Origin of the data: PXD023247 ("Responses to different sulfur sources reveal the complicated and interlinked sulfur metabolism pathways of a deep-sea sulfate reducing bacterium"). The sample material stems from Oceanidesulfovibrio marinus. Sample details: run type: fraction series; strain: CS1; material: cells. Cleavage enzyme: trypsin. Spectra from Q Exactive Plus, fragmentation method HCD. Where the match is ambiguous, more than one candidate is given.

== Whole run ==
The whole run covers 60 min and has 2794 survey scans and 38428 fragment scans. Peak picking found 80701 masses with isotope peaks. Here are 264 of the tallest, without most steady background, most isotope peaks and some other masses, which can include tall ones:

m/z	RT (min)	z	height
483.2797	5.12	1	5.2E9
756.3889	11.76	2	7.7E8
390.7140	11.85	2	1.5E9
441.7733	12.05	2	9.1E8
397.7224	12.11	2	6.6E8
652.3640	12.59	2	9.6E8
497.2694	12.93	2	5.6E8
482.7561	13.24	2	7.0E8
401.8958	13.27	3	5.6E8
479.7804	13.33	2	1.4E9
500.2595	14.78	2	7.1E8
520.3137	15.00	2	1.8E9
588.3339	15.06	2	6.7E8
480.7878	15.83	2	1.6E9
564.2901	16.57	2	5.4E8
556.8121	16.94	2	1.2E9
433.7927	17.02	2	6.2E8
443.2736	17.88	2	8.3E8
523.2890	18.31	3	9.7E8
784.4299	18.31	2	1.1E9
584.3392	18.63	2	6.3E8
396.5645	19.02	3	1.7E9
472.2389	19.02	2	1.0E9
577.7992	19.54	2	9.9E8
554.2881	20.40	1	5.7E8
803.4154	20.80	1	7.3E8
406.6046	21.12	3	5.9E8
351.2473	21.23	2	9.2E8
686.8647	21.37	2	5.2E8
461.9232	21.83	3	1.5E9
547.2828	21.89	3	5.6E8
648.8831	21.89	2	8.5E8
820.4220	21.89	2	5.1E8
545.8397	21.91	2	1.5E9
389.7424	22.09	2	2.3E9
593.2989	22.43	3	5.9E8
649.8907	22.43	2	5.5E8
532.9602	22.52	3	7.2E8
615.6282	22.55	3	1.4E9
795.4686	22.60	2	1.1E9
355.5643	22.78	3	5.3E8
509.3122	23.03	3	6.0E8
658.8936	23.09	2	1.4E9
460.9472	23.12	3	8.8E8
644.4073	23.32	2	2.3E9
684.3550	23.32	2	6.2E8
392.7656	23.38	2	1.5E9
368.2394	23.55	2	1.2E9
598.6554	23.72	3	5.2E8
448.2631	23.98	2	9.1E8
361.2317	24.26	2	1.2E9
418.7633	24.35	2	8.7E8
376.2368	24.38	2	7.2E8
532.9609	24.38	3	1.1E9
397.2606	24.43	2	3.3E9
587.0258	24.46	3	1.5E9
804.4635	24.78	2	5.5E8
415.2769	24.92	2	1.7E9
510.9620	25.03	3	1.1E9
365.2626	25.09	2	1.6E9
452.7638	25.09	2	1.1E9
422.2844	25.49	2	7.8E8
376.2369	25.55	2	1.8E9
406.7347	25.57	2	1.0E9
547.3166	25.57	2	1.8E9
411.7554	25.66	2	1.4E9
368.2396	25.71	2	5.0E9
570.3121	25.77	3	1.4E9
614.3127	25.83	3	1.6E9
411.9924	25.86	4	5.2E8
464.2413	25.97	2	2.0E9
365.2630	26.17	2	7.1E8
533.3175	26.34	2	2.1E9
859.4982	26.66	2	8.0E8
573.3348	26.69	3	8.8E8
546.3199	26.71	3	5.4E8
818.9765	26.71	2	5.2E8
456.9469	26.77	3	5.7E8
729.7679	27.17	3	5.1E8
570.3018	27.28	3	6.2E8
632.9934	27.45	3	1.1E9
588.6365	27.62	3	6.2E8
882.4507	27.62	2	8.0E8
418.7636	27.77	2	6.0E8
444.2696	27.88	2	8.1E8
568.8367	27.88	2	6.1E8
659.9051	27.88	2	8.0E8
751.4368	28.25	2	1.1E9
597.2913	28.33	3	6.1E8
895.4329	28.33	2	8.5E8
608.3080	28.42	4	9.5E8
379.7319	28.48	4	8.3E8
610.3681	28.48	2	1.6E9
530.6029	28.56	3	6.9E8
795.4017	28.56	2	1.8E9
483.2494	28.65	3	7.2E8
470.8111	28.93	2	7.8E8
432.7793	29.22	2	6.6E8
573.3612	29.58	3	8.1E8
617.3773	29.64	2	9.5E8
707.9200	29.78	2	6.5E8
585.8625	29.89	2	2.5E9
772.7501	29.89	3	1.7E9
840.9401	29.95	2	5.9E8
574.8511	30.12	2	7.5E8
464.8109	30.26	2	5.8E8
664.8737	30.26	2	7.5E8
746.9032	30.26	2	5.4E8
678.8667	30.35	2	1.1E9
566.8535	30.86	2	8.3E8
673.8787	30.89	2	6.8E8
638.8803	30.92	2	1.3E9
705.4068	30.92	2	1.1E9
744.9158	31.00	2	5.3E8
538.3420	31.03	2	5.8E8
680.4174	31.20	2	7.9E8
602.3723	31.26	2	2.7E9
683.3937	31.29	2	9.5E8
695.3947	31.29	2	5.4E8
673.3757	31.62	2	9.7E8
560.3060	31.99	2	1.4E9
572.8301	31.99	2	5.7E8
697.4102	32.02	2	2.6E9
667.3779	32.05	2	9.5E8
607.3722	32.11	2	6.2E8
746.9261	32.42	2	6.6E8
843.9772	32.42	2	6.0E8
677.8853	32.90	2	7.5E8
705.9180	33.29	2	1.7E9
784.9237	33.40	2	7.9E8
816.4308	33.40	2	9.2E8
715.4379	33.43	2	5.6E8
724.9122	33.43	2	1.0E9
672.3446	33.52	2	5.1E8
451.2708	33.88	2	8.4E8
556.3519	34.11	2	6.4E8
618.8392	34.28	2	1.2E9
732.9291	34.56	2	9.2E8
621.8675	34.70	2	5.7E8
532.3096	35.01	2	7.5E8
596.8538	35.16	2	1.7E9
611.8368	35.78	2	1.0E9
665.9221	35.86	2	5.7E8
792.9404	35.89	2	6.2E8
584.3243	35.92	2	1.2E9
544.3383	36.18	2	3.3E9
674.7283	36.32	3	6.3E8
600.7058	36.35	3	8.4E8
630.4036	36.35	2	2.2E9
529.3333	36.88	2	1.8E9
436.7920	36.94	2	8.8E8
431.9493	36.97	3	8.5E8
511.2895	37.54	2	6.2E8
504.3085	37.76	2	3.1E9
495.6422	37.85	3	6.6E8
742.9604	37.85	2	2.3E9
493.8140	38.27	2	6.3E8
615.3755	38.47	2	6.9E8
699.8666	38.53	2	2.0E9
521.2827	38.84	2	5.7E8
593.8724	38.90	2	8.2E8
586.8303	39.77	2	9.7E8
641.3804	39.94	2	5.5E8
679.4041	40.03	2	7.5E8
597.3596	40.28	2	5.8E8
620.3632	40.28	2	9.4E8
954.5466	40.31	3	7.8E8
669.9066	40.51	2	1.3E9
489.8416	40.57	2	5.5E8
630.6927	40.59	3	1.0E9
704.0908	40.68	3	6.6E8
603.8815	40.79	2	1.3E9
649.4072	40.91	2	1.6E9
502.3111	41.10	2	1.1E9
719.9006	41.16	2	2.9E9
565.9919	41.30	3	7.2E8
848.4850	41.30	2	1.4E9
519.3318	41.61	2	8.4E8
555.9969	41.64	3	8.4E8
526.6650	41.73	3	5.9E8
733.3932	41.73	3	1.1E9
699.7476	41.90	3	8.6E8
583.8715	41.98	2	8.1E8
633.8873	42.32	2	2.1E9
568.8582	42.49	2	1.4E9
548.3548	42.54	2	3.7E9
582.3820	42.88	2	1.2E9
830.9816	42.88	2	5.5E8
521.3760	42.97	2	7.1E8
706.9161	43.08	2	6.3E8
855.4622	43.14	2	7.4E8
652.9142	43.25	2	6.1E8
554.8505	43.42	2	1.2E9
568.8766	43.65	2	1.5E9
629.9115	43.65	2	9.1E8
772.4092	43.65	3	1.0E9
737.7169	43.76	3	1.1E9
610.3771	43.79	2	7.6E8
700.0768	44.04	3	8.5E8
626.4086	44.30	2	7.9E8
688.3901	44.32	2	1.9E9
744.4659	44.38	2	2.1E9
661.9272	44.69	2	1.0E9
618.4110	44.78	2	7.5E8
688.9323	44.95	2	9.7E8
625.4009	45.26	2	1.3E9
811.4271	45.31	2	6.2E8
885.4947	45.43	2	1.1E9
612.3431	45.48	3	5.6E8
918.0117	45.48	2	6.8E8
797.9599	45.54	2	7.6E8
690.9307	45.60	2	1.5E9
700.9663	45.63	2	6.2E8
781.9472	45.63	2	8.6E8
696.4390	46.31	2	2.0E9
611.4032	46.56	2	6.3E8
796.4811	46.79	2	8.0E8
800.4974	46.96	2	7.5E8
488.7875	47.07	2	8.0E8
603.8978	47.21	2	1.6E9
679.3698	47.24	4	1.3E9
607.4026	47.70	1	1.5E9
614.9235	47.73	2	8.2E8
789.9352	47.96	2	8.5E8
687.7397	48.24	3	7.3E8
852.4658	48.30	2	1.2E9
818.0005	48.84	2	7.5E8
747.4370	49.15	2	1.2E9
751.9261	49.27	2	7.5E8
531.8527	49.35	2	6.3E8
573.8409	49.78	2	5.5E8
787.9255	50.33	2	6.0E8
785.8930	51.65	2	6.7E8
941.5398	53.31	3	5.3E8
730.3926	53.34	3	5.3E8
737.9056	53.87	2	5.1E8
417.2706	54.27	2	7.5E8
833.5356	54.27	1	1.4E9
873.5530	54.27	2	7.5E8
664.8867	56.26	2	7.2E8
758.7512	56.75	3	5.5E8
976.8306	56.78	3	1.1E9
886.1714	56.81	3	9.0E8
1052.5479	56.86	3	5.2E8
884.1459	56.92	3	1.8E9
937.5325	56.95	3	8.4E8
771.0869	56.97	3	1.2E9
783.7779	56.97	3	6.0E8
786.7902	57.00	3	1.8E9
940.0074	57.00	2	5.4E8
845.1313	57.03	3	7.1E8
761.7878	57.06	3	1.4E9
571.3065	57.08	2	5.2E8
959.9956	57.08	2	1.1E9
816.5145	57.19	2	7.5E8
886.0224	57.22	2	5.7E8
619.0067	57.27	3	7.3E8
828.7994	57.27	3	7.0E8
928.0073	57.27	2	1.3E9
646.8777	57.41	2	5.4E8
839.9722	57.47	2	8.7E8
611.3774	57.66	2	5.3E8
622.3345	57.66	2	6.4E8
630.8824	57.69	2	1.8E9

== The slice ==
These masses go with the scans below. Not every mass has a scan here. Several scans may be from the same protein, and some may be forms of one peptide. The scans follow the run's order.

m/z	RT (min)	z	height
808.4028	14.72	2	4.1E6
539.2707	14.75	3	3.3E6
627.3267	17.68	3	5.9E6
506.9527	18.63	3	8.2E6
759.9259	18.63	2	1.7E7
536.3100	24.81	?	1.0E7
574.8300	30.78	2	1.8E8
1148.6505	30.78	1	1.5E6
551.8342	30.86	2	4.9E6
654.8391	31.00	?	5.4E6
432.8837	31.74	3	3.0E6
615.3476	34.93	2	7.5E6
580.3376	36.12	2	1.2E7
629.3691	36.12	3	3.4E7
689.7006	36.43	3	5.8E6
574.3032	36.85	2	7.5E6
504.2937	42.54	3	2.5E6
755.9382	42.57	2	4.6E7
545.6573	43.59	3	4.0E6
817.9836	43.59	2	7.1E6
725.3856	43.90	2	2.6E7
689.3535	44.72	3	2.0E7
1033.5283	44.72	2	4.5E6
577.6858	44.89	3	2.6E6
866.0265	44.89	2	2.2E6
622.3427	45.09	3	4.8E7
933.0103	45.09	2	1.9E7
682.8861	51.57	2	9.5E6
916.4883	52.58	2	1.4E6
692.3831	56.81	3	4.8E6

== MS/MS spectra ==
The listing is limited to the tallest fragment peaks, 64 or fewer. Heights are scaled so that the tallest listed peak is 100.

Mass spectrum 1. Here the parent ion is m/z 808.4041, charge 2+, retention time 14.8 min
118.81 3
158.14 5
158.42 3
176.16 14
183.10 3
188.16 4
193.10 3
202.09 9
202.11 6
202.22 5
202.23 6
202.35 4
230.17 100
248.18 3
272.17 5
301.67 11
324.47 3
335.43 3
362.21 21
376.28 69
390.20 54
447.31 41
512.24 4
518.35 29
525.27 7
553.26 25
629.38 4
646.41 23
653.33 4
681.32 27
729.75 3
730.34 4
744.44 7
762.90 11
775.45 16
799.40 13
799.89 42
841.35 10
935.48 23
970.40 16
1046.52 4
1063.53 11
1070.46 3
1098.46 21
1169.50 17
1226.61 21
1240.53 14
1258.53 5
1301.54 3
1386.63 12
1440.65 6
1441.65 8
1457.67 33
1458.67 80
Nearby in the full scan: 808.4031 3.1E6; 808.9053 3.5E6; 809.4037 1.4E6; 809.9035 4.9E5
Likeliest peptide: [TMT6plex]-C[Carbamidomethyl]YQC[Carbamidomethyl]EQAAK[TMT6plex] - confident
Source protein: Hydroxylamine reductase (priS, A0ABX6NGL5)
Peaks accounted for:
* 230.17 = cleaved tag
* 362.21 = a1
* 376.28 = y1
* 390.20 = b1
* 447.31 = y2
* 518.35 = y3
* 525.27 = a2
* 553.26 = b2
* 629.38 = y4-NH3
* 646.41 = y4
* 653.33 = a3
* 681.32 = b3
* 775.45 = y5
* 799.40 = parent-H2O++
* 799.89 = parent-NH3++
* 841.35 = b4
* 935.48 = y6
* 970.40 = b5
* 1046.52 = y7-NH3
* 1063.53 = y7
* 1070.46 = a6
* 1098.46 = b6
* 1169.50 = b7
* 1226.61 = y8
* 1240.53 = b8

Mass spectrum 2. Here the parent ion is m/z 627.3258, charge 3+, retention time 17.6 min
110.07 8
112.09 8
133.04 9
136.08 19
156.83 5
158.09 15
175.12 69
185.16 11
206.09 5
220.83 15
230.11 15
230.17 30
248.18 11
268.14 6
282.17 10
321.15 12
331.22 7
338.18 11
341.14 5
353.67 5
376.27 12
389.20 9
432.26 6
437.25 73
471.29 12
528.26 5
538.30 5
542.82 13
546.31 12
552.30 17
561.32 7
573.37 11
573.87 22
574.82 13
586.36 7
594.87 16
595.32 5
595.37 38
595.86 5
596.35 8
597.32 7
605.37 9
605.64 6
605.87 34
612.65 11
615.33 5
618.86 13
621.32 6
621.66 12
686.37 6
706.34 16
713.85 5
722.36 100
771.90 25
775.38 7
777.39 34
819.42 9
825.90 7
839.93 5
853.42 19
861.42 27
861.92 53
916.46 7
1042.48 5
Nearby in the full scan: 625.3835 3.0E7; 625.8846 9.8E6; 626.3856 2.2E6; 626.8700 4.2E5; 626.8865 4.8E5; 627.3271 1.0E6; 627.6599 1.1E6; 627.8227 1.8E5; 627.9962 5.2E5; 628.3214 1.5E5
Likeliest peptide: [TMT6plex]-TTNC[Carbamidomethyl]LQRPQDVYR - confident
Source protein: Hydroxylamine reductase (priS, A0ABX6NGL5)
Peaks accounted for:
* 112.09 = imm(R-NH3)
* 133.04 = imm(C(cam))
* 136.08 = imm(Y)
* 158.09 = y1-NH3
* 175.12 = y1
* 230.17 = cleaved tag
* 321.15 = y2-NH3
* 331.22 = b1
* 338.18 = y2
* 341.14 = int(PQD)
* 389.20 = y6++
* 432.26 = b2
* 437.25 = y3
* 546.31 = b3
* 552.30 = b7++
* 621.32 = parent-H2O+++
* 621.66 = parent-NH3+++
* 706.34 = b4
* 713.85 = b10-NH3++
* 722.36 = b10++
* 771.90 = b11++
* 775.38 = y12++
* 777.39 = y6
* 819.42 = b5
* 853.42 = b12++
* 916.46 = y7-NH3

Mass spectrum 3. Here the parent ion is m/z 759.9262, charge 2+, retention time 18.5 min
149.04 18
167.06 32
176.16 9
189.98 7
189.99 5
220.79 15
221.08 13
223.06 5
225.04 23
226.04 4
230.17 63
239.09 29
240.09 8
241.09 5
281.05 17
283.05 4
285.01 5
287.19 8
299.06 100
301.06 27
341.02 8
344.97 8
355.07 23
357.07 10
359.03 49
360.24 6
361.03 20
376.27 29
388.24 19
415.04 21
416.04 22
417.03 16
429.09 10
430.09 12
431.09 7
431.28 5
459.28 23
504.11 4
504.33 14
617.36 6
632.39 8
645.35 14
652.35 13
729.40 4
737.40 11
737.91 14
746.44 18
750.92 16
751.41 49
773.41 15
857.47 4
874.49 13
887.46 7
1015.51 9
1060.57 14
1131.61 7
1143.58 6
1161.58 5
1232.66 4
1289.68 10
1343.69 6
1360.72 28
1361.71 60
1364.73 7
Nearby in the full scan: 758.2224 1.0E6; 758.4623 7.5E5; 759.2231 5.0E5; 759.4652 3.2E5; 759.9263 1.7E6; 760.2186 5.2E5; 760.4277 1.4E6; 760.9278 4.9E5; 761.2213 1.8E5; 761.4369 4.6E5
Likeliest peptide: [TMT6plex]-GTAWQNQQK[TMT6plex] - confident
Source protein: Hydroxylamine reductase (priS, A0ABX6NGL5)
Peaks accounted for:
* 230.17 = cleaved tag
* 287.19 = b1
* 360.24 = a2
* 376.27 = y1
* 388.24 = b2
* 431.28 = a3
* 459.28 = b3
* 504.33 = y2
* 617.36 = a4
* 632.39 = y3
* 645.35 = b4
* 729.40 = y4-NH3
* 746.44 = y4
* 750.92 = parent-H2O++
* 751.41 = parent-NH3++
* 773.41 = b5
* 857.47 = y5-NH3
* 874.49 = y5
* 887.46 = b6
* 1015.51 = b7
* 1060.57 = y6
* 1131.61 = y7
* 1143.58 = b8
* 1232.66 = y8

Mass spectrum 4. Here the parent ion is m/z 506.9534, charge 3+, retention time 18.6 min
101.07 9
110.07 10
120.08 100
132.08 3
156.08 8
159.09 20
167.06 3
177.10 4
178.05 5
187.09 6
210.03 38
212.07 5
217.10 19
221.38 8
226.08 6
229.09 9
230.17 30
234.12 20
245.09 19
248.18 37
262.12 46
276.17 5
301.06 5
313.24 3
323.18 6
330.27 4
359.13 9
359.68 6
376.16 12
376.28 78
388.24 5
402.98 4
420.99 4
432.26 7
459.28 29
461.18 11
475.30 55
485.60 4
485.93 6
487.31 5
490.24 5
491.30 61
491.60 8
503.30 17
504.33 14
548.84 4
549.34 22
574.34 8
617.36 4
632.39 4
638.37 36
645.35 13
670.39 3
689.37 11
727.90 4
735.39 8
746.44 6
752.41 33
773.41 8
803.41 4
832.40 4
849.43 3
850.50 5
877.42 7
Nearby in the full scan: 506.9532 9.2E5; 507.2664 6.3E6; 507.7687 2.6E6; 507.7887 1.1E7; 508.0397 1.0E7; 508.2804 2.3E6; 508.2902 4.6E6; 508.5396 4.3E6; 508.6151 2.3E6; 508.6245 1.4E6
Same neutral mass as scan 3, at another charge and at about the same time. Shared peaks include scan 3's b2, b3, b4, b5, y1, y2, y3 and y4.
Likeliest peptide: [TMT6plex]-GTAWQNQQK[TMT6plex] - confident
Source protein: Hydroxylamine reductase (priS, A0ABX6NGL5)
Peaks accounted for:
* 101.07 = imm(Q)
* 159.09 = imm(W)
* 230.17 = cleaved tag
* 376.28 = y1
* 388.24 = b2
* 459.28 = b3
* 487.31 = y2-NH3
* 504.33 = y2
* 617.36 = a4
* 632.39 = y3
* 645.35 = b4
* 746.44 = y4
* 773.41 = b5

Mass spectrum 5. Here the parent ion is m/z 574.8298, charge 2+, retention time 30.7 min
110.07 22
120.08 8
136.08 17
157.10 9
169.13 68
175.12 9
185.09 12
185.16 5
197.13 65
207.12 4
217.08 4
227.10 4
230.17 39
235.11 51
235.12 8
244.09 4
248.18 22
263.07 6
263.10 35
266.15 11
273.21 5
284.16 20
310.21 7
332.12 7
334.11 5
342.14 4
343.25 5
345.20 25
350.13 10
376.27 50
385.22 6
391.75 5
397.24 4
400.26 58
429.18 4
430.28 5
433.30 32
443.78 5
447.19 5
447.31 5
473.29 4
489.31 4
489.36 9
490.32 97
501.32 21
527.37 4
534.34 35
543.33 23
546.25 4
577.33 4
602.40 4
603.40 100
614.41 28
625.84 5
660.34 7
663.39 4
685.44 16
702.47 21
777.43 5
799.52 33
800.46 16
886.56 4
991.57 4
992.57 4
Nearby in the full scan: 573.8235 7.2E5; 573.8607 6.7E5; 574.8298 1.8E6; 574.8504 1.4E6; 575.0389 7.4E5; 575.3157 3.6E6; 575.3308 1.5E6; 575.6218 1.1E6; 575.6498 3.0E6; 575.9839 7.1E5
Likeliest peptide: DFSPVINK[TMT6plex] - confident
Source protein: Hydroxylamine reductase (priS, A0ABX6NGL5)
Peaks accounted for:
* 120.08 = imm(F)
* 157.10 = int(SP-CO)
* 169.13 = int(PV-CO)
* 185.09 = int(SP)
* 197.13 = int(PV)
* 230.17 = cleaved tag
* 235.11 = a2
* 263.10 = b2
* 266.15 = int(SPV-H2O)
* 284.16 = int(SPV)
* 310.21 = int(PVI)
* 332.12 = b3-H2O
* 350.13 = b3
* 376.27 = y1
* 391.75 = y5-NH3++
* 397.24 = int(SPVI)
* 400.26 = y5++
* 429.18 = b4-H2O
* 443.78 = y6++
* 447.19 = b4
* 473.29 = y2-NH3
* 490.32 = y2
* 546.25 = b5
* 603.40 = y3
* 685.44 = y4-NH3
* 702.47 = y4
* 799.52 = y5
* 886.56 = y6

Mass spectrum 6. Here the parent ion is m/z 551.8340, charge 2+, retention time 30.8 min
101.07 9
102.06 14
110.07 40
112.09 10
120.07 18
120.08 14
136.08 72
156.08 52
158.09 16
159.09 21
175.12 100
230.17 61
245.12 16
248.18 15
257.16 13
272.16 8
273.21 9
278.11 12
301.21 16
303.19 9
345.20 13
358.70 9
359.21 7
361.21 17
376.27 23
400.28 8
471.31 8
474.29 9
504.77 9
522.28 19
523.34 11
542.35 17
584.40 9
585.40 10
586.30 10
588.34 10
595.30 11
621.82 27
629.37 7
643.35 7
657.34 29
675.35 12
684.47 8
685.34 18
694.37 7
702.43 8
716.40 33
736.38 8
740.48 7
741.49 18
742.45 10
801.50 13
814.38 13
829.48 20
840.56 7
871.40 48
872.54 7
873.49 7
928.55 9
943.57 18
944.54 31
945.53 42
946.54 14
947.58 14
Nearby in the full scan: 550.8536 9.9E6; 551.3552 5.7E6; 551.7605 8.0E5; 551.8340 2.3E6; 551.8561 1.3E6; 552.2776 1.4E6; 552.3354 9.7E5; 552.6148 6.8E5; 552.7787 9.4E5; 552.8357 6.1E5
Likeliest peptide: [TMT6plex]-MINQIVR - confident
Source protein: Hydroxylamine reductase (priS, A0ABX6NGL5)
Peaks accounted for:
* 101.07 = imm(Q)
* 112.09 = imm(R-NH3)
* 158.09 = y1-NH3
* 175.12 = y1
* 230.17 = cleaved tag
* 257.16 = y2-NH3
* 361.21 = b1
* 474.29 = b2
* 588.34 = b3
* 629.37 = y5
* 716.40 = b4
* 742.45 = y6
* 829.48 = b5
* 928.55 = b6

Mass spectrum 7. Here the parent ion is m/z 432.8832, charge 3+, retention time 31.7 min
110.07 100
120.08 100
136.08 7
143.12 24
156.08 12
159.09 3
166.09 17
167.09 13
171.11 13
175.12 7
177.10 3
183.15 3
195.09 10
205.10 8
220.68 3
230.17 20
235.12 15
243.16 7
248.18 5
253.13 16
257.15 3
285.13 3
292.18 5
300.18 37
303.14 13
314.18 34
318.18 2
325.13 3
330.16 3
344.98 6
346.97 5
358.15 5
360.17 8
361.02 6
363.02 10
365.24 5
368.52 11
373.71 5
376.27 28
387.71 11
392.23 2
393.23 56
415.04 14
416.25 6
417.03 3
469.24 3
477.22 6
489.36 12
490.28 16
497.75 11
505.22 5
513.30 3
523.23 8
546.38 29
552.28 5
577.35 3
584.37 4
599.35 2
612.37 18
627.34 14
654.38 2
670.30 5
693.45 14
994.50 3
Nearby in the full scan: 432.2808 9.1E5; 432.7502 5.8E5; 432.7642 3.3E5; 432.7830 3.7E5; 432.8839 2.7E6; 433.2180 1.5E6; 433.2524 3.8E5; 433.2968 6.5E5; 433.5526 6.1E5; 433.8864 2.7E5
Likeliest peptide: [TMT6plex]-YPHFYGHF - confident
Source protein: Hydroxylamine reductase (priS, A0ABX6NGL5)
Peaks accounted for:
* 110.07 = imm(H)
* 120.08 = imm(F)
* 136.08 = imm(Y)
* 166.09 = y1
* 167.09 = int(GH-CO)
* 195.09 = int(GH)
* 230.17 = cleaved tag
* 235.12 = int(PH)
* 285.13 = y2-H2O
* 303.14 = y2
* 314.18 = b3++
* 358.15 = int(YGH)
* 360.17 = y3
* 365.24 = a1
* 387.71 = b4++
* 393.23 = b1
* 469.24 = b5++
* 490.28 = b2
* 497.75 = b6++
* 505.22 = y4-H2O
* 523.23 = y4
* 599.35 = a3
* 627.34 = b3
* 670.30 = y5
* 994.50 = b6

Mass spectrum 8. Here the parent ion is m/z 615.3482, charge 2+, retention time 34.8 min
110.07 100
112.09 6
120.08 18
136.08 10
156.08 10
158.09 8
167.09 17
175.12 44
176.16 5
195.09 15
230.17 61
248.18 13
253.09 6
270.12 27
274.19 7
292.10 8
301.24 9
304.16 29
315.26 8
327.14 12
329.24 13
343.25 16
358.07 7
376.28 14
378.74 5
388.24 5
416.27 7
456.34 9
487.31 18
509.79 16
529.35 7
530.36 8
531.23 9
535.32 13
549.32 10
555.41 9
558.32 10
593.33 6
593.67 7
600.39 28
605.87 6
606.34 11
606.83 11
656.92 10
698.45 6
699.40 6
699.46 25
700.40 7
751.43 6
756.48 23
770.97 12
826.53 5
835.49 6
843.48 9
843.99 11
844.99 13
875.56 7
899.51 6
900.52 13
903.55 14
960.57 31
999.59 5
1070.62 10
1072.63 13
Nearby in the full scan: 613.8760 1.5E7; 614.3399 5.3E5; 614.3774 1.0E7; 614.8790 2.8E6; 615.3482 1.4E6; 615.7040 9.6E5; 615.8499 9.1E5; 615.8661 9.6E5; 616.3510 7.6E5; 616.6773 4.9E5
Likeliest peptide: [TMT6plex]-GTVLVGFGHN - confident
Source protein: Hydroxylamine reductase (priS, A0ABX6NGL5)
Peaks accounted for:
* 110.07 = imm(H)
* 120.08 = imm(F)
* 230.17 = cleaved tag
* 253.09 = y2-NH3
* 270.12 = y2
* 327.14 = y3
* 388.24 = b2
* 487.31 = b3
* 531.23 = y5
* 549.32 = b9++
* 600.39 = b4
* 606.34 = parent-H2O++
* 606.83 = parent-NH3++
* 699.46 = b5
* 756.48 = b6
* 875.56 = a7
* 903.55 = b7
* 960.57 = b8

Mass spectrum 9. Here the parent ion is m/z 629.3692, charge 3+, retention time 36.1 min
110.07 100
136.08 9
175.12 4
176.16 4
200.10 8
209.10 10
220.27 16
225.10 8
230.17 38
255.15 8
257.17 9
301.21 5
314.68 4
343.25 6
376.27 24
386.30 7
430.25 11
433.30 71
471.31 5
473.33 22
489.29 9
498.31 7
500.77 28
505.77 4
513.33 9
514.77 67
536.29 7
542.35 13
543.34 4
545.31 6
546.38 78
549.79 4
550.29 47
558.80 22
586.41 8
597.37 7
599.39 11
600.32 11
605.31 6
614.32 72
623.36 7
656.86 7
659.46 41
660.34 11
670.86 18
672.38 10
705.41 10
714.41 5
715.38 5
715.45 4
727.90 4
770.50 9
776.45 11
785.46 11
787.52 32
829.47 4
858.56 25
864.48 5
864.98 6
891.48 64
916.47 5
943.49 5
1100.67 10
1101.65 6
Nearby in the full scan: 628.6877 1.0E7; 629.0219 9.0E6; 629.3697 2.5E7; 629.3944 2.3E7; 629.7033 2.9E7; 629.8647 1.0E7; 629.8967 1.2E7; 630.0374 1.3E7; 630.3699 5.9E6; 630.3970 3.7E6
Likeliest peptide: [TMT6plex]-GIAAYADHAQILGK[TMT6plex] - confident
Source protein: Hydroxylamine reductase (priS, A0ABX6NGL5)
Peaks accounted for:
* 110.07 = imm(H)
* 136.08 = imm(Y)
* 200.10 = int(AQ)
* 209.10 = int(HA)
* 230.17 = cleaved tag
* 376.27 = y1
* 433.30 = y2
* 471.31 = b3
* 498.31 = y7++
* 505.77 = b8-H2O++
* 514.77 = b8++
* 542.35 = b4
* 546.38 = y3
* 550.29 = b9++
* 605.31 = b10-H2O++
* 614.32 = b10++
* 623.36 = parent-H2O+++
* 659.46 = y4
* 670.86 = b11++
* 705.41 = b5
* 770.50 = y5-NH3
* 776.45 = b6
* 787.52 = y5
* 858.56 = y6
* 891.48 = b7

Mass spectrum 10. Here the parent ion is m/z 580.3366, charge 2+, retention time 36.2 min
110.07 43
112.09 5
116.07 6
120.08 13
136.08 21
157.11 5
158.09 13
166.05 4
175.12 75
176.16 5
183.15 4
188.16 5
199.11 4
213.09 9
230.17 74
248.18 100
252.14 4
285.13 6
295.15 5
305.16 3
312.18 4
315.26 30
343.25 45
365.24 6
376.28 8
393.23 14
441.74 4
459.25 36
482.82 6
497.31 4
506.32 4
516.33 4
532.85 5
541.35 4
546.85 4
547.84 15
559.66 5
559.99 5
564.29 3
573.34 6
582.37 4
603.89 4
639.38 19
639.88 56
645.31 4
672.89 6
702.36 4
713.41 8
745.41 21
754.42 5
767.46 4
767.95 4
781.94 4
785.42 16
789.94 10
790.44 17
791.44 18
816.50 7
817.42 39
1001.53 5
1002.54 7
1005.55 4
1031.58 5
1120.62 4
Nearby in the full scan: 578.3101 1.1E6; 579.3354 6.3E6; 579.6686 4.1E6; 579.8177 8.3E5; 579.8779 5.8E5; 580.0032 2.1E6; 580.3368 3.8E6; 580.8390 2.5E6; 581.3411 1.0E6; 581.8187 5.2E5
Likeliest peptide: [TMT6plex]-IPTPEAFR - tentative
Source protein: Heat-inducible transcription repressor HrcA (hrcA, A0A6P1ZB13), if the peptide is right
Peaks accounted for:
* 112.09 = imm(R-NH3)
* 120.08 = imm(F)
* 157.11 = y1-H2O
* 158.09 = y1-NH3
* 175.12 = y1
* 230.17 = cleaved tag
* 305.16 = y2-NH3
* 315.26 = a1
* 343.25 = b1
* 541.35 = b3
* 702.36 = y6-H2O
* 767.46 = b5
* 817.42 = y7

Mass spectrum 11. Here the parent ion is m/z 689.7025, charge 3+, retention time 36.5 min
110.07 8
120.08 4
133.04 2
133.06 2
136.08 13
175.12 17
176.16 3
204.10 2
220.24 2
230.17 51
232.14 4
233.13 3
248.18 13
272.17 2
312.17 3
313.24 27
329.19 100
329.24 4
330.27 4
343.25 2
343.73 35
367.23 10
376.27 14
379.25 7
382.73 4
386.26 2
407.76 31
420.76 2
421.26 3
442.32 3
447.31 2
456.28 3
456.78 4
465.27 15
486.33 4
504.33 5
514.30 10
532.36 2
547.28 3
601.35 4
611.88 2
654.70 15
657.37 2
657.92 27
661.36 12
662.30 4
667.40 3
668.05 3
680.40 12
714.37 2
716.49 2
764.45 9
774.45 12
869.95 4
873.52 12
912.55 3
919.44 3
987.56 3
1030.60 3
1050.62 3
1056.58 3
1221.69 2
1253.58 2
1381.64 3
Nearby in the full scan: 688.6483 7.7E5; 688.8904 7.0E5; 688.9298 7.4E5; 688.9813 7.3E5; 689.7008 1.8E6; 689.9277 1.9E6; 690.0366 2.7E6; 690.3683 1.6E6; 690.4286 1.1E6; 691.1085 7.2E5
Likeliest peptide: [TMT6plex]-HFFLVGGC[Trioxidation]DGAK[TMT6plex]PGR - fairly confident
Source protein: Hydroxylamine reductase (priS, A0ABX6NGL5)
Peaks accounted for:
* 110.07 = imm(H)
* 120.08 = imm(F)
* 175.12 = y1
* 230.17 = cleaved tag
* 232.14 = y2
* 312.17 = y3-NH3
* 329.19 = y3
* 343.73 = y4++
* 367.23 = b1
* 379.25 = y5++
* 407.76 = y6++
* 465.27 = y7++
* 486.33 = int(GAK[TMT6plex])
* 514.30 = b2
* 601.35 = int(DGAK[TMT6plex])
* 661.36 = b3
* 774.45 = b4
* 869.95 = b12++
* 873.52 = b5
* 987.56 = b7
* 1253.58 = b9
* 1381.64 = b11

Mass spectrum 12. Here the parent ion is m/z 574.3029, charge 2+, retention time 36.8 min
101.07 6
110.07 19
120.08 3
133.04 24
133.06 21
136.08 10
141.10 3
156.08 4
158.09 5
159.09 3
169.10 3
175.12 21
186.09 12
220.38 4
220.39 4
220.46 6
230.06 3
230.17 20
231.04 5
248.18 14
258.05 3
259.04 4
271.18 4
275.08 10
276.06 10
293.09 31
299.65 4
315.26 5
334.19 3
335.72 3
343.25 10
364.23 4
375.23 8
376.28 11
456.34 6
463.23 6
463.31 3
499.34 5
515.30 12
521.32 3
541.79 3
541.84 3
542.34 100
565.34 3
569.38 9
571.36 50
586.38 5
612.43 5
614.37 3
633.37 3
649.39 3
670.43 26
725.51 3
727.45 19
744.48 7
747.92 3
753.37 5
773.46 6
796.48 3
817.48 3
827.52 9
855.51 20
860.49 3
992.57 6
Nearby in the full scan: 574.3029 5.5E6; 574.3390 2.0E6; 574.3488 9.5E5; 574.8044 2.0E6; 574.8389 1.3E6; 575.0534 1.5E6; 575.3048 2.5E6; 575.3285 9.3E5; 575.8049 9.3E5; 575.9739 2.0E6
Likeliest peptide: [TMT6plex]-LLDVGQC[Carbamidomethyl]N - confident
Source protein: Hydroxylamine reductase (priS, A0ABX6NGL5)
Peaks accounted for:
* 101.07 = imm(Q)
* 133.04 = imm(C(cam))
* 133.06 = y1
* 230.17 = cleaved tag
* 275.08 = y2-H2O
* 276.06 = y2-NH3
* 293.09 = y2
* 315.26 = a1
* 343.25 = b1
* 456.34 = b2
* 571.36 = b3
* 670.43 = b4
* 727.45 = b5
* 827.52 = a6
* 855.51 = b6

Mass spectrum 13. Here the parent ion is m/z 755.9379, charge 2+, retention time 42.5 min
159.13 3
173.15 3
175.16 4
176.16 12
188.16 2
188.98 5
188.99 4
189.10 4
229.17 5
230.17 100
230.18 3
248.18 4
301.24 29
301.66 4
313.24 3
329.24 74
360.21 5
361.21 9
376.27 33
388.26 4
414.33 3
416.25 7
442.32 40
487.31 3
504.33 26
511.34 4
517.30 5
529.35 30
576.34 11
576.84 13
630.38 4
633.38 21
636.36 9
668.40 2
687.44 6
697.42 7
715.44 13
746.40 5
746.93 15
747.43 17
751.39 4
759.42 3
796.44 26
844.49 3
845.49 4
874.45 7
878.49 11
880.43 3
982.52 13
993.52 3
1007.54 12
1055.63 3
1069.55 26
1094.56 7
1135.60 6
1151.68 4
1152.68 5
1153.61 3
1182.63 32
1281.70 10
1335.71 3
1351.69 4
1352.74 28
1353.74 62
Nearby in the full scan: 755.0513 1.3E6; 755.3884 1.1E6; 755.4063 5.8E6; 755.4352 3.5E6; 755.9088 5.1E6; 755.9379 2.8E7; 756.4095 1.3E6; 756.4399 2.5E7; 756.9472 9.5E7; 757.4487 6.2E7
Likeliest peptide: [TMT6plex]-VLSWYEQK[TMT6plex] - confident
Source protein: Hydroxylamine reductase (priS, A0ABX6NGL5)
Peaks accounted for:
* 230.17 = cleaved tag
* 301.24 = a1
* 329.24 = b1
* 376.27 = y1
* 414.33 = a2
* 442.32 = b2
* 487.31 = y2-NH3
* 504.33 = y2
* 511.34 = b3-H2O
* 529.35 = b3
* 633.38 = y3
* 687.44 = a4
* 697.42 = b4-H2O
* 715.44 = b4
* 746.93 = parent-H2O++
* 747.43 = parent-NH3++
* 796.44 = y4
* 878.49 = b5
* 982.52 = y5
* 1007.54 = b6
* 1069.55 = y6
* 1135.60 = b7
* 1182.63 = y7

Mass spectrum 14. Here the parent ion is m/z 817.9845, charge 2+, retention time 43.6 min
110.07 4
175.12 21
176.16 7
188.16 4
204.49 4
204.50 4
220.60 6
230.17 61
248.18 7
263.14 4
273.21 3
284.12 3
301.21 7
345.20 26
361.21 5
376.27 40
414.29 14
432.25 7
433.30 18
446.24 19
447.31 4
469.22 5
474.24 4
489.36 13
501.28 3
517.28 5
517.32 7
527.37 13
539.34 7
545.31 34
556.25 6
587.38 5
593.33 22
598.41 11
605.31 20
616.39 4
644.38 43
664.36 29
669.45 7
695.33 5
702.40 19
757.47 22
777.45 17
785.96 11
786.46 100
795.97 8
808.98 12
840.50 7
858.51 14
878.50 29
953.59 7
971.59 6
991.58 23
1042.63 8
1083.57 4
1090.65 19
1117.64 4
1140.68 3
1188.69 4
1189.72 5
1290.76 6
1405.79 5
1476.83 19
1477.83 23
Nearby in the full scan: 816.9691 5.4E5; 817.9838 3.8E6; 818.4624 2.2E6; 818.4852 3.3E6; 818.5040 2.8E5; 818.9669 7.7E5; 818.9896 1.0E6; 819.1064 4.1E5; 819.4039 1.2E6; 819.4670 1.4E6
Likeliest peptide: [TMT6plex]-DTVVLTLAC[Carbamidomethyl]GK[TMT6plex] - confident
Source protein: Hydroxylamine reductase (priS, A0ABX6NGL5)
Peaks accounted for:
* 230.17 = cleaved tag
* 345.20 = b1
* 376.27 = y1
* 433.30 = y2
* 446.24 = b2
* 517.32 = a3
* 545.31 = b3
* 593.33 = y3
* 616.39 = a4
* 644.38 = b4
* 664.36 = y4
* 757.47 = b5
* 777.45 = y5
* 808.98 = parent-H2O++
* 840.50 = b6-H2O
* 858.51 = b6
* 878.50 = y6
* 953.59 = b7-H2O
* 971.59 = b7
* 991.58 = y7
* 1042.63 = b8
* 1090.65 = y8
* 1189.72 = y9
* 1290.76 = y10

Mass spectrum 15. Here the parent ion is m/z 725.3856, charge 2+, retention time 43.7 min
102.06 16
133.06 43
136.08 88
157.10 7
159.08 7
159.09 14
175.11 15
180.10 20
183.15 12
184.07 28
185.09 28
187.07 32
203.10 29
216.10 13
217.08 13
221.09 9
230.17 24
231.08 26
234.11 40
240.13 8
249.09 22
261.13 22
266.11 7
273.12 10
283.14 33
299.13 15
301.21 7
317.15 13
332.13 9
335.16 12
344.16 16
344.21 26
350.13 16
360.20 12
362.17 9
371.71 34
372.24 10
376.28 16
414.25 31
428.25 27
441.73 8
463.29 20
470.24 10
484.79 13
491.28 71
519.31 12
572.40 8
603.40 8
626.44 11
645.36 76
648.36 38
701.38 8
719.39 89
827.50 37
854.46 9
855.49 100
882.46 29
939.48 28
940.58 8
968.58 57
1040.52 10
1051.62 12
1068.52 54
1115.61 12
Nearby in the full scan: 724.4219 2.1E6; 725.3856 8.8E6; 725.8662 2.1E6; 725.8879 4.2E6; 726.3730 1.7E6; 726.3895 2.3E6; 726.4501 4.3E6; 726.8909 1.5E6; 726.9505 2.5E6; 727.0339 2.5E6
Likeliest peptide: [TMT6plex]-NFPGPILM[Oxidation]TTN - confident
Source protein: Hydroxylamine reductase (priS, A0ABX6NGL5)
Peaks accounted for:
* 133.06 = y1
* 216.10 = y2-H2O
* 217.08 = y2-NH3
* 230.17 = cleaved tag
* 234.11 = y2
* 317.15 = y3-H2O
* 332.13 = int(M[Oxidation]TT-H2O)
* 335.16 = y3
* 344.16 = int(LM[Oxidation]T-H2O)
* 344.21 = b1
* 350.13 = int(M[Oxidation]TT)
* 362.17 = int(LM[Oxidation]T)
* 463.29 = a2
* 491.28 = b2
* 645.36 = b4
* 827.50 = a6
* 855.49 = b6
* 940.58 = a7
* 968.58 = b7
* 1051.62 = b8-CH4SO
* 1115.61 = b8

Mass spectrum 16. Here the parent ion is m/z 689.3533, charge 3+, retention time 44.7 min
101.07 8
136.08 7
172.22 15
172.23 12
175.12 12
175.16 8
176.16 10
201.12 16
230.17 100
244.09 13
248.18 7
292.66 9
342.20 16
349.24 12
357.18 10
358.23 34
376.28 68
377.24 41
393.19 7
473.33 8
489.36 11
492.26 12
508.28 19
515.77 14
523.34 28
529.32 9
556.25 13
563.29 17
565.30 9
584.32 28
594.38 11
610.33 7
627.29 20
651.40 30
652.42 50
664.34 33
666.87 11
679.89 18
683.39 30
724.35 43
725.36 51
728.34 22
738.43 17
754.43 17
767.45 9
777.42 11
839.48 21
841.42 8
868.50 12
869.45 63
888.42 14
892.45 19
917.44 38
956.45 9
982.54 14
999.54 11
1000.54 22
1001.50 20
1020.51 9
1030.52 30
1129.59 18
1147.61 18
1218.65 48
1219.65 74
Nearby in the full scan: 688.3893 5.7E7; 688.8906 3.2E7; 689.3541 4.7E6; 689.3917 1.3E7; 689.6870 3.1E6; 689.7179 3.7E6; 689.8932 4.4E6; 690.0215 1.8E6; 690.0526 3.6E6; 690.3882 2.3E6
Likeliest peptide: [TMT6plex]-QPEVADLQDLTAYAM[Oxidation]R - confident
Source protein: Hydroxylamine reductase (priS, A0ABX6NGL5)
Peaks accounted for:
* 101.07 = imm(Q)
* 136.08 = imm(Y)
* 175.12 = y1
* 230.17 = cleaved tag
* 357.18 = int(DLQ)
* 358.23 = b1
* 393.19 = y3
* 492.26 = y4-CH4SO
* 556.25 = y4
* 563.29 = y5-CH4SO
* 584.32 = b3
* 627.29 = y5
* 664.34 = y6-CH4SO
* 683.39 = b4
* 728.34 = y6
* 754.43 = b5
* 777.42 = y7-CH4SO
* 841.42 = y7
* 869.45 = b6
* 892.45 = y8-CH4SO
* 956.45 = y8
* 982.54 = b7
* 1020.51 = y9-CH4SO
Further peaks fit a co-eluting peptide: [TMT6plex]-EGLSEGDLVVTSGAFK[TMT6plex] (3+, m/z 689.72): y1 376.28, y2 523.34, b3 529.32, y3 594.38, y4 651.40, y5 738.43, y6 839.48, b7 917.44, b8 1030.52, b9 1129.59

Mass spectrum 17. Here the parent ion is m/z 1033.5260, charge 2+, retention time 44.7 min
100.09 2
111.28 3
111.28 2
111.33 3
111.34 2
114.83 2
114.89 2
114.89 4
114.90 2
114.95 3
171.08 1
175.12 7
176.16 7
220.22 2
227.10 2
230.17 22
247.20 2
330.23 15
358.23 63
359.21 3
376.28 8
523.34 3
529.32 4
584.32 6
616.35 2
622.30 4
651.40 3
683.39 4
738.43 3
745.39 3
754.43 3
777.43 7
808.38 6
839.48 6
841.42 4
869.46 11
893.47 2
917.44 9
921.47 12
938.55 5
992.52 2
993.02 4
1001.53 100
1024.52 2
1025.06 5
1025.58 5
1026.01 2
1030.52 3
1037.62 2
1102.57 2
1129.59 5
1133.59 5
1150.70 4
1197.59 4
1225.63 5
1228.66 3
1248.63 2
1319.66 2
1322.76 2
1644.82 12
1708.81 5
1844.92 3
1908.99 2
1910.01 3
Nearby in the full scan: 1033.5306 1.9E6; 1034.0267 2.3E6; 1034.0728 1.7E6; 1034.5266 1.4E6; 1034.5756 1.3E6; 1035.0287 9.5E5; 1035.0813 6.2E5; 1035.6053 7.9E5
The same neutral mass as scan 16, in a different charge state and at about the same time. Shared peaks include scan 16's b1, b3, b4, b5, b6, y1 and y7.
Likeliest peptide: [TMT6plex]-QPEVADLQDLTAYAM[Oxidation]R - fairly confident
Source protein: Hydroxylamine reductase (priS, A0ABX6NGL5)
Peaks accounted for:
* 175.12 = y1
* 230.17 = cleaved tag
* 330.23 = a1
* 358.23 = b1
* 584.32 = b3
* 683.39 = b4
* 754.43 = b5
* 777.43 = y7-CH4SO
* 841.42 = y7
* 869.46 = b6
* 1001.53 = parent-CH4SO++
* 1024.52 = parent-H2O++
* 1133.59 = y10-CH4SO
* 1197.59 = y10
* 1225.63 = b9
* 1248.63 = y11-CH4SO
* 1319.66 = y12-CH4SO
* 1644.82 = y15-CH4SO
* 1708.81 = y15

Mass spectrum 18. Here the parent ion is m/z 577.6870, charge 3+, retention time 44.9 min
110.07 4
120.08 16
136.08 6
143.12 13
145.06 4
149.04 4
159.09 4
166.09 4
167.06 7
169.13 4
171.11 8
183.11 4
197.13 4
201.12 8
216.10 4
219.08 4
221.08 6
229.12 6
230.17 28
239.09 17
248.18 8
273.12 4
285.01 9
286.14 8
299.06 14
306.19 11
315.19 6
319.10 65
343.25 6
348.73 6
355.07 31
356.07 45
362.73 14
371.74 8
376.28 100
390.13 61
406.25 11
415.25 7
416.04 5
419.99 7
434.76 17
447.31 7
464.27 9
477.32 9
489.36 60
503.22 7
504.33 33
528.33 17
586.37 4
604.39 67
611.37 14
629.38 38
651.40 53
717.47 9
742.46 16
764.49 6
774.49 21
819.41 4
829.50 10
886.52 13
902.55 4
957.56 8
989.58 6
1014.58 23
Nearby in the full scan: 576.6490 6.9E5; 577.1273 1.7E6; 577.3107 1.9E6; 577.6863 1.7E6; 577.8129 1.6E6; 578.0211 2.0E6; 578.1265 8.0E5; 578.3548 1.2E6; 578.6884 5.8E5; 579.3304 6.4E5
Likeliest peptide: [TMT6plex]-IGQTLSGAGLDLK[TMT6plex] - confident
Source protein: Heat-inducible transcription repressor HrcA (hrcA, A0A6P1ZB13)
Peaks accounted for:
* 143.12 = int(GL-CO)
* 145.06 = int(SG)
* 171.11 = int(GL)
* 183.11 = int(LS-H2O)
* 201.12 = int(LS)
* 216.10 = int(SGA)
* 229.12 = int(LD)
* 230.17 = cleaved tag
* 273.12 = int(SGAG)
* 286.14 = int(GLD)
* 343.25 = b1
* 376.28 = y1
* 489.36 = y2
* 528.33 = b3
* 586.37 = y3-H2O
* 604.39 = y3
* 611.37 = b4-H2O
* 629.38 = b4
* 717.47 = y4
* 742.46 = b5
* 774.49 = y5
* 829.50 = b6
* 886.52 = b7
* 902.55 = y7
* 957.56 = b8
* 989.58 = y8
* 1014.58 = b9

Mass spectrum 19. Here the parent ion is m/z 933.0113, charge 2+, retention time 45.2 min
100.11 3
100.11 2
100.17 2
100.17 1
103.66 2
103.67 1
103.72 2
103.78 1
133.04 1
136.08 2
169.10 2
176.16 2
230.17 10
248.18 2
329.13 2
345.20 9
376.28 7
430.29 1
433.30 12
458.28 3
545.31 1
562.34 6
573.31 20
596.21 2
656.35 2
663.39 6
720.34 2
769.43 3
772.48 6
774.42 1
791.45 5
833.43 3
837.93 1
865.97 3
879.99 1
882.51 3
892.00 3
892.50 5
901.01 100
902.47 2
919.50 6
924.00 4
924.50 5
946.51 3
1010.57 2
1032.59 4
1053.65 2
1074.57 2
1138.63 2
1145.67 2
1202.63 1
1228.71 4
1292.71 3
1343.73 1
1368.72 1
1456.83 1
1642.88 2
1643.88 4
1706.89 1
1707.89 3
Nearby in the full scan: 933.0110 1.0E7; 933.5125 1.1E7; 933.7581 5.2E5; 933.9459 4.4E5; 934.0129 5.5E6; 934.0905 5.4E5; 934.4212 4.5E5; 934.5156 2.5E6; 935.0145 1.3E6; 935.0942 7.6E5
Likeliest peptide: [TMT6plex]-DLDM[Oxidation]LLQQTEGK[TMT6plex] - confident
Source protein: Hydroxylamine reductase (priS, A0ABX6NGL5)
Peaks accounted for:
* 230.17 = cleaved tag
* 345.20 = b1
* 376.28 = y1
* 430.29 = a2
* 433.30 = y2
* 458.28 = b2
* 545.31 = a3
* 562.34 = y3
* 573.31 = b3
* 656.35 = b4-CH4SO
* 663.39 = y4
* 720.34 = b4
* 769.43 = b5-CH4SO
* 774.42 = y5-NH3
* 791.45 = y5
* 833.43 = b5
* 882.51 = b6-CH4SO
* 901.01 = parent-CH4SO++
* 902.47 = y6-NH3
* 919.50 = y6
* 924.00 = parent-H2O++
* 924.50 = parent-NH3++
* 946.51 = b6
* 1010.57 = b7-CH4SO
* 1032.59 = y7
* 1074.57 = b7
* 1138.63 = b8-CH4SO
* 1145.67 = y8
* 1202.63 = b8
* 1228.71 = y9-CH4SO
* 1292.71 = y9
* 1343.73 = y10-CH4SO
* 1368.72 = b10-CH4SO
* 1456.83 = y11-CH4SO

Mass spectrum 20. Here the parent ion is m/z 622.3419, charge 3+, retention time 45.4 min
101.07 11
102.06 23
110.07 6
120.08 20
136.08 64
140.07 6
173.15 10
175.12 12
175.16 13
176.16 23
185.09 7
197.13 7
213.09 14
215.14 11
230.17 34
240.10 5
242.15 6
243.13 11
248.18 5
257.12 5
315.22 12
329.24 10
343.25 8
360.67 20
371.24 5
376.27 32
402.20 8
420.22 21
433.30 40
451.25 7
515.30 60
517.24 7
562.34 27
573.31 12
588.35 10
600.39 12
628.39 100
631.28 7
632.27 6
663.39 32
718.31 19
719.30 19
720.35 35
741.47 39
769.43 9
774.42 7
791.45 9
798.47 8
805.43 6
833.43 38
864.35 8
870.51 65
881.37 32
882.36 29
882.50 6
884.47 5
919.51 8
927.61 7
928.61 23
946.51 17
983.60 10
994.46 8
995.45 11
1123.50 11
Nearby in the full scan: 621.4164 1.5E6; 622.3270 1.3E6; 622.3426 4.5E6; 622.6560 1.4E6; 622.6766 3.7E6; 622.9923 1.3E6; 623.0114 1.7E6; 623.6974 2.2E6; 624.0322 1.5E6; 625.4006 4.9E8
Same neutral mass as scan 19, at another charge and at about the same time. Shared peaks include scan 19's b5, b6, y1, y2, y3, y4, y5 and y6.
Likeliest peptide: [TMT6plex]-DLDM[Oxidation]LLQQTEGK[TMT6plex] - confident
Source protein: Hydroxylamine reductase (priS, A0ABX6NGL5)
Peaks accounted for:
* 101.07 = imm(Q)
* 102.06 = imm(E)
* 230.17 = cleaved tag
* 376.27 = y1
* 433.30 = y2
* 451.25 = y6-H2O++
* 562.34 = y3
* 573.31 = b3
* 663.39 = y4
* 720.35 = b4
* 769.43 = b5-CH4SO
* 774.42 = y5-NH3
* 791.45 = y5
* 805.43 = a5
* 833.43 = b5
* 919.51 = y6
* 946.51 = b6

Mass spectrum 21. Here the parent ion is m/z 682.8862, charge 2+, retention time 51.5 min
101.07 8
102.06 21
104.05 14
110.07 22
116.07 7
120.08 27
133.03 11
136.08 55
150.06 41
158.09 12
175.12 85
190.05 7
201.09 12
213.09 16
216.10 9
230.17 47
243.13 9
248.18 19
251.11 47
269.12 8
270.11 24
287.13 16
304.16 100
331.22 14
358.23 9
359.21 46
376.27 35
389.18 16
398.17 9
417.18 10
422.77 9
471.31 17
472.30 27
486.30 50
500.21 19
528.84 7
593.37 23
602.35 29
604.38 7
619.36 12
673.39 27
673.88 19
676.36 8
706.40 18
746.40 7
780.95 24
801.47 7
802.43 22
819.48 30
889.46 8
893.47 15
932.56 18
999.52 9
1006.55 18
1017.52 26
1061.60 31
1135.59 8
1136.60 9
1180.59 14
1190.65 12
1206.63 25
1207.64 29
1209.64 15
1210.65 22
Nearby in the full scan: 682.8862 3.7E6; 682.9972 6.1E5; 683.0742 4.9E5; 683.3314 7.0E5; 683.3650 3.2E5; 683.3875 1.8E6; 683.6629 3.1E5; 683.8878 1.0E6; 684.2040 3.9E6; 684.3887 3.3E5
Likeliest peptide: [TMT6plex]-EIFSLLEER - confident
Source protein: Heat-inducible transcription repressor HrcA (hrcA, A0A6P1ZB13)
Peaks accounted for:
* 102.06 = imm(E)
* 120.08 = imm(F)
* 158.09 = y1-NH3
* 175.12 = y1
* 230.17 = cleaved tag
* 287.13 = y2-NH3
* 304.16 = y2
* 331.22 = a1
* 359.21 = b1
* 472.30 = b2
* 619.36 = b3
* 673.88 = parent-H2O++
* 706.40 = b4
* 746.40 = y6
* 801.47 = b5-H2O
* 819.48 = b5
* 893.47 = y7
* 932.56 = b6
* 1006.55 = y8
* 1061.60 = b7
* 1190.65 = b8

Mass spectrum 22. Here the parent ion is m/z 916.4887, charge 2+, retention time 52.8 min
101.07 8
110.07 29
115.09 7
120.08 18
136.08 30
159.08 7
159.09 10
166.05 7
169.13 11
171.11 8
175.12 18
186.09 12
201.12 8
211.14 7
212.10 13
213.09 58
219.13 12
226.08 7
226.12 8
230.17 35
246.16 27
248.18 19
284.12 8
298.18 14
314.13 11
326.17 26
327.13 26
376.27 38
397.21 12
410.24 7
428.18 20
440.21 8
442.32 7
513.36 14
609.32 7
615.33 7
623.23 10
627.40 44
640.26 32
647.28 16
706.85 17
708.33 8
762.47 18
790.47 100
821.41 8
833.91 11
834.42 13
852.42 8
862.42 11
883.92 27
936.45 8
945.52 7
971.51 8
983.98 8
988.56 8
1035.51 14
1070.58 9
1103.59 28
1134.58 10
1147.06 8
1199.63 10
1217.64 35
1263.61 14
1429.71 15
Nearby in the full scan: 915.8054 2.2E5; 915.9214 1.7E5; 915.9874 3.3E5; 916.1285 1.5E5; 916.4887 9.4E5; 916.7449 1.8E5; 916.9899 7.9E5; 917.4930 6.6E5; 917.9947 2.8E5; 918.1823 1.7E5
Likeliest peptide: [TMT6plex]-GLLNYPTDNPDIASL - confident
Source protein: Hydroxylamine reductase (priS, A0ABX6NGL5)
Peaks accounted for:
* 136.08 = imm(Y)
* 201.12 = y2-H2O
* 219.13 = y2
* 230.17 = cleaved tag
* 314.13 = int(PTD)
* 326.17 = int(PDI)
* 327.13 = int(DNP)
* 397.21 = int(PDIA)
* 428.18 = int(PTDN)
* 440.21 = int(NPDI)
* 513.36 = b3
* 615.33 = y6
* 627.40 = b4
* 640.26 = int(PTDNPD)
* 762.47 = a5
* 790.47 = b5
* 988.56 = b7
* 1103.59 = b8
* 1199.63 = b9-H2O
* 1217.64 = b9
* 1429.71 = b11

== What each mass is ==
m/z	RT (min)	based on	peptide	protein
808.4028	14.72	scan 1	[TMT6plex]-C[Carbamidomethyl]YQC[Carbamidomethyl]EQAAK[TMT6plex]	priS
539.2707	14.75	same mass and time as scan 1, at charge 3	[TMT6plex]-C[Carbamidomethyl]YQC[Carbamidomethyl]EQAAK[TMT6plex]	priS
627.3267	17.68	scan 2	[TMT6plex]-TTNC[Carbamidomethyl]LQRPQDVYR	priS
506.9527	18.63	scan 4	[TMT6plex]-GTAWQNQQK[TMT6plex]	priS
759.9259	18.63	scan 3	[TMT6plex]-GTAWQNQQK[TMT6plex]	priS
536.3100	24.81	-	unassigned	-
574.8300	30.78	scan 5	DFSPVINK[TMT6plex]	priS
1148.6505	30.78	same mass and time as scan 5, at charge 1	DFSPVINK[TMT6plex]	priS
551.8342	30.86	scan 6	[TMT6plex]-MINQIVR	priS
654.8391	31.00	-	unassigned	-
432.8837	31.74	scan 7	[TMT6plex]-YPHFYGHF	priS
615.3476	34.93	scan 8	[TMT6plex]-GTVLVGFGHN	priS
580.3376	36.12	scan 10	[TMT6plex]-IPTPEAFR (uncertain)	hrcA, if the peptide is right
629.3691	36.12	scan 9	[TMT6plex]-GIAAYADHAQILGK[TMT6plex]	priS
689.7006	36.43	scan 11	[TMT6plex]-HFFLVGGC[Trioxidation]DGAK[TMT6plex]PGR	priS
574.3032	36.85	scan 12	[TMT6plex]-LLDVGQC[Carbamidomethyl]N	priS
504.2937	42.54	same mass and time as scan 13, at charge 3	[TMT6plex]-VLSWYEQK[TMT6plex]	priS
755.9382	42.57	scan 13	[TMT6plex]-VLSWYEQK[TMT6plex]	priS
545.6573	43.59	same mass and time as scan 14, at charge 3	[TMT6plex]-DTVVLTLAC[Carbamidomethyl]GK[TMT6plex]	priS
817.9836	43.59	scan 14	[TMT6plex]-DTVVLTLAC[Carbamidomethyl]GK[TMT6plex]	priS
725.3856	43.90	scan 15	[TMT6plex]-NFPGPILM[Oxidation]TTN	priS
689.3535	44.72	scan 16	[TMT6plex]-QPEVADLQDLTAYAM[Oxidation]R	priS
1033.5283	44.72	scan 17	[TMT6plex]-QPEVADLQDLTAYAM[Oxidation]R	priS
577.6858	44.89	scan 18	[TMT6plex]-IGQTLSGAGLDLK[TMT6plex]	hrcA
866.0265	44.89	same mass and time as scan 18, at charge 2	[TMT6plex]-IGQTLSGAGLDLK[TMT6plex]	hrcA
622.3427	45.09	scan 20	[TMT6plex]-DLDM[Oxidation]LLQQTEGK[TMT6plex]	priS
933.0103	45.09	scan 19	[TMT6plex]-DLDM[Oxidation]LLQQTEGK[TMT6plex]	priS
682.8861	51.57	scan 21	[TMT6plex]-EIFSLLEER	hrcA
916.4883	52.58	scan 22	[TMT6plex]-GLLNYPTDNPDIASL	priS
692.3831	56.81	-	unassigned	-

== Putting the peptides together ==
- Scans 1, 2, 3, 4, 5, 6, 7, 8, 9, 11, 12, 13, 14, 15, 16, 17, 19, 20 and 22: 16 peptides of Hydroxylamine reductase (priS, A0ABX6NGL5). These scans cover residues 3-11, 24-39, 83-89, 131-145, 155-168, 248-259, 281-297, 301-321, 347-354, 368-377, 397-411, 424-434, 451-458 and 486-493 of its 551 residues.
- Scans 18 and 21: 2 peptides of Heat-inducible transcription repressor HrcA (hrcA, A0A6P1ZB13). These scans cover residues 94-106 and 255-263 of its 344 residues. Scan 10 may belong here too.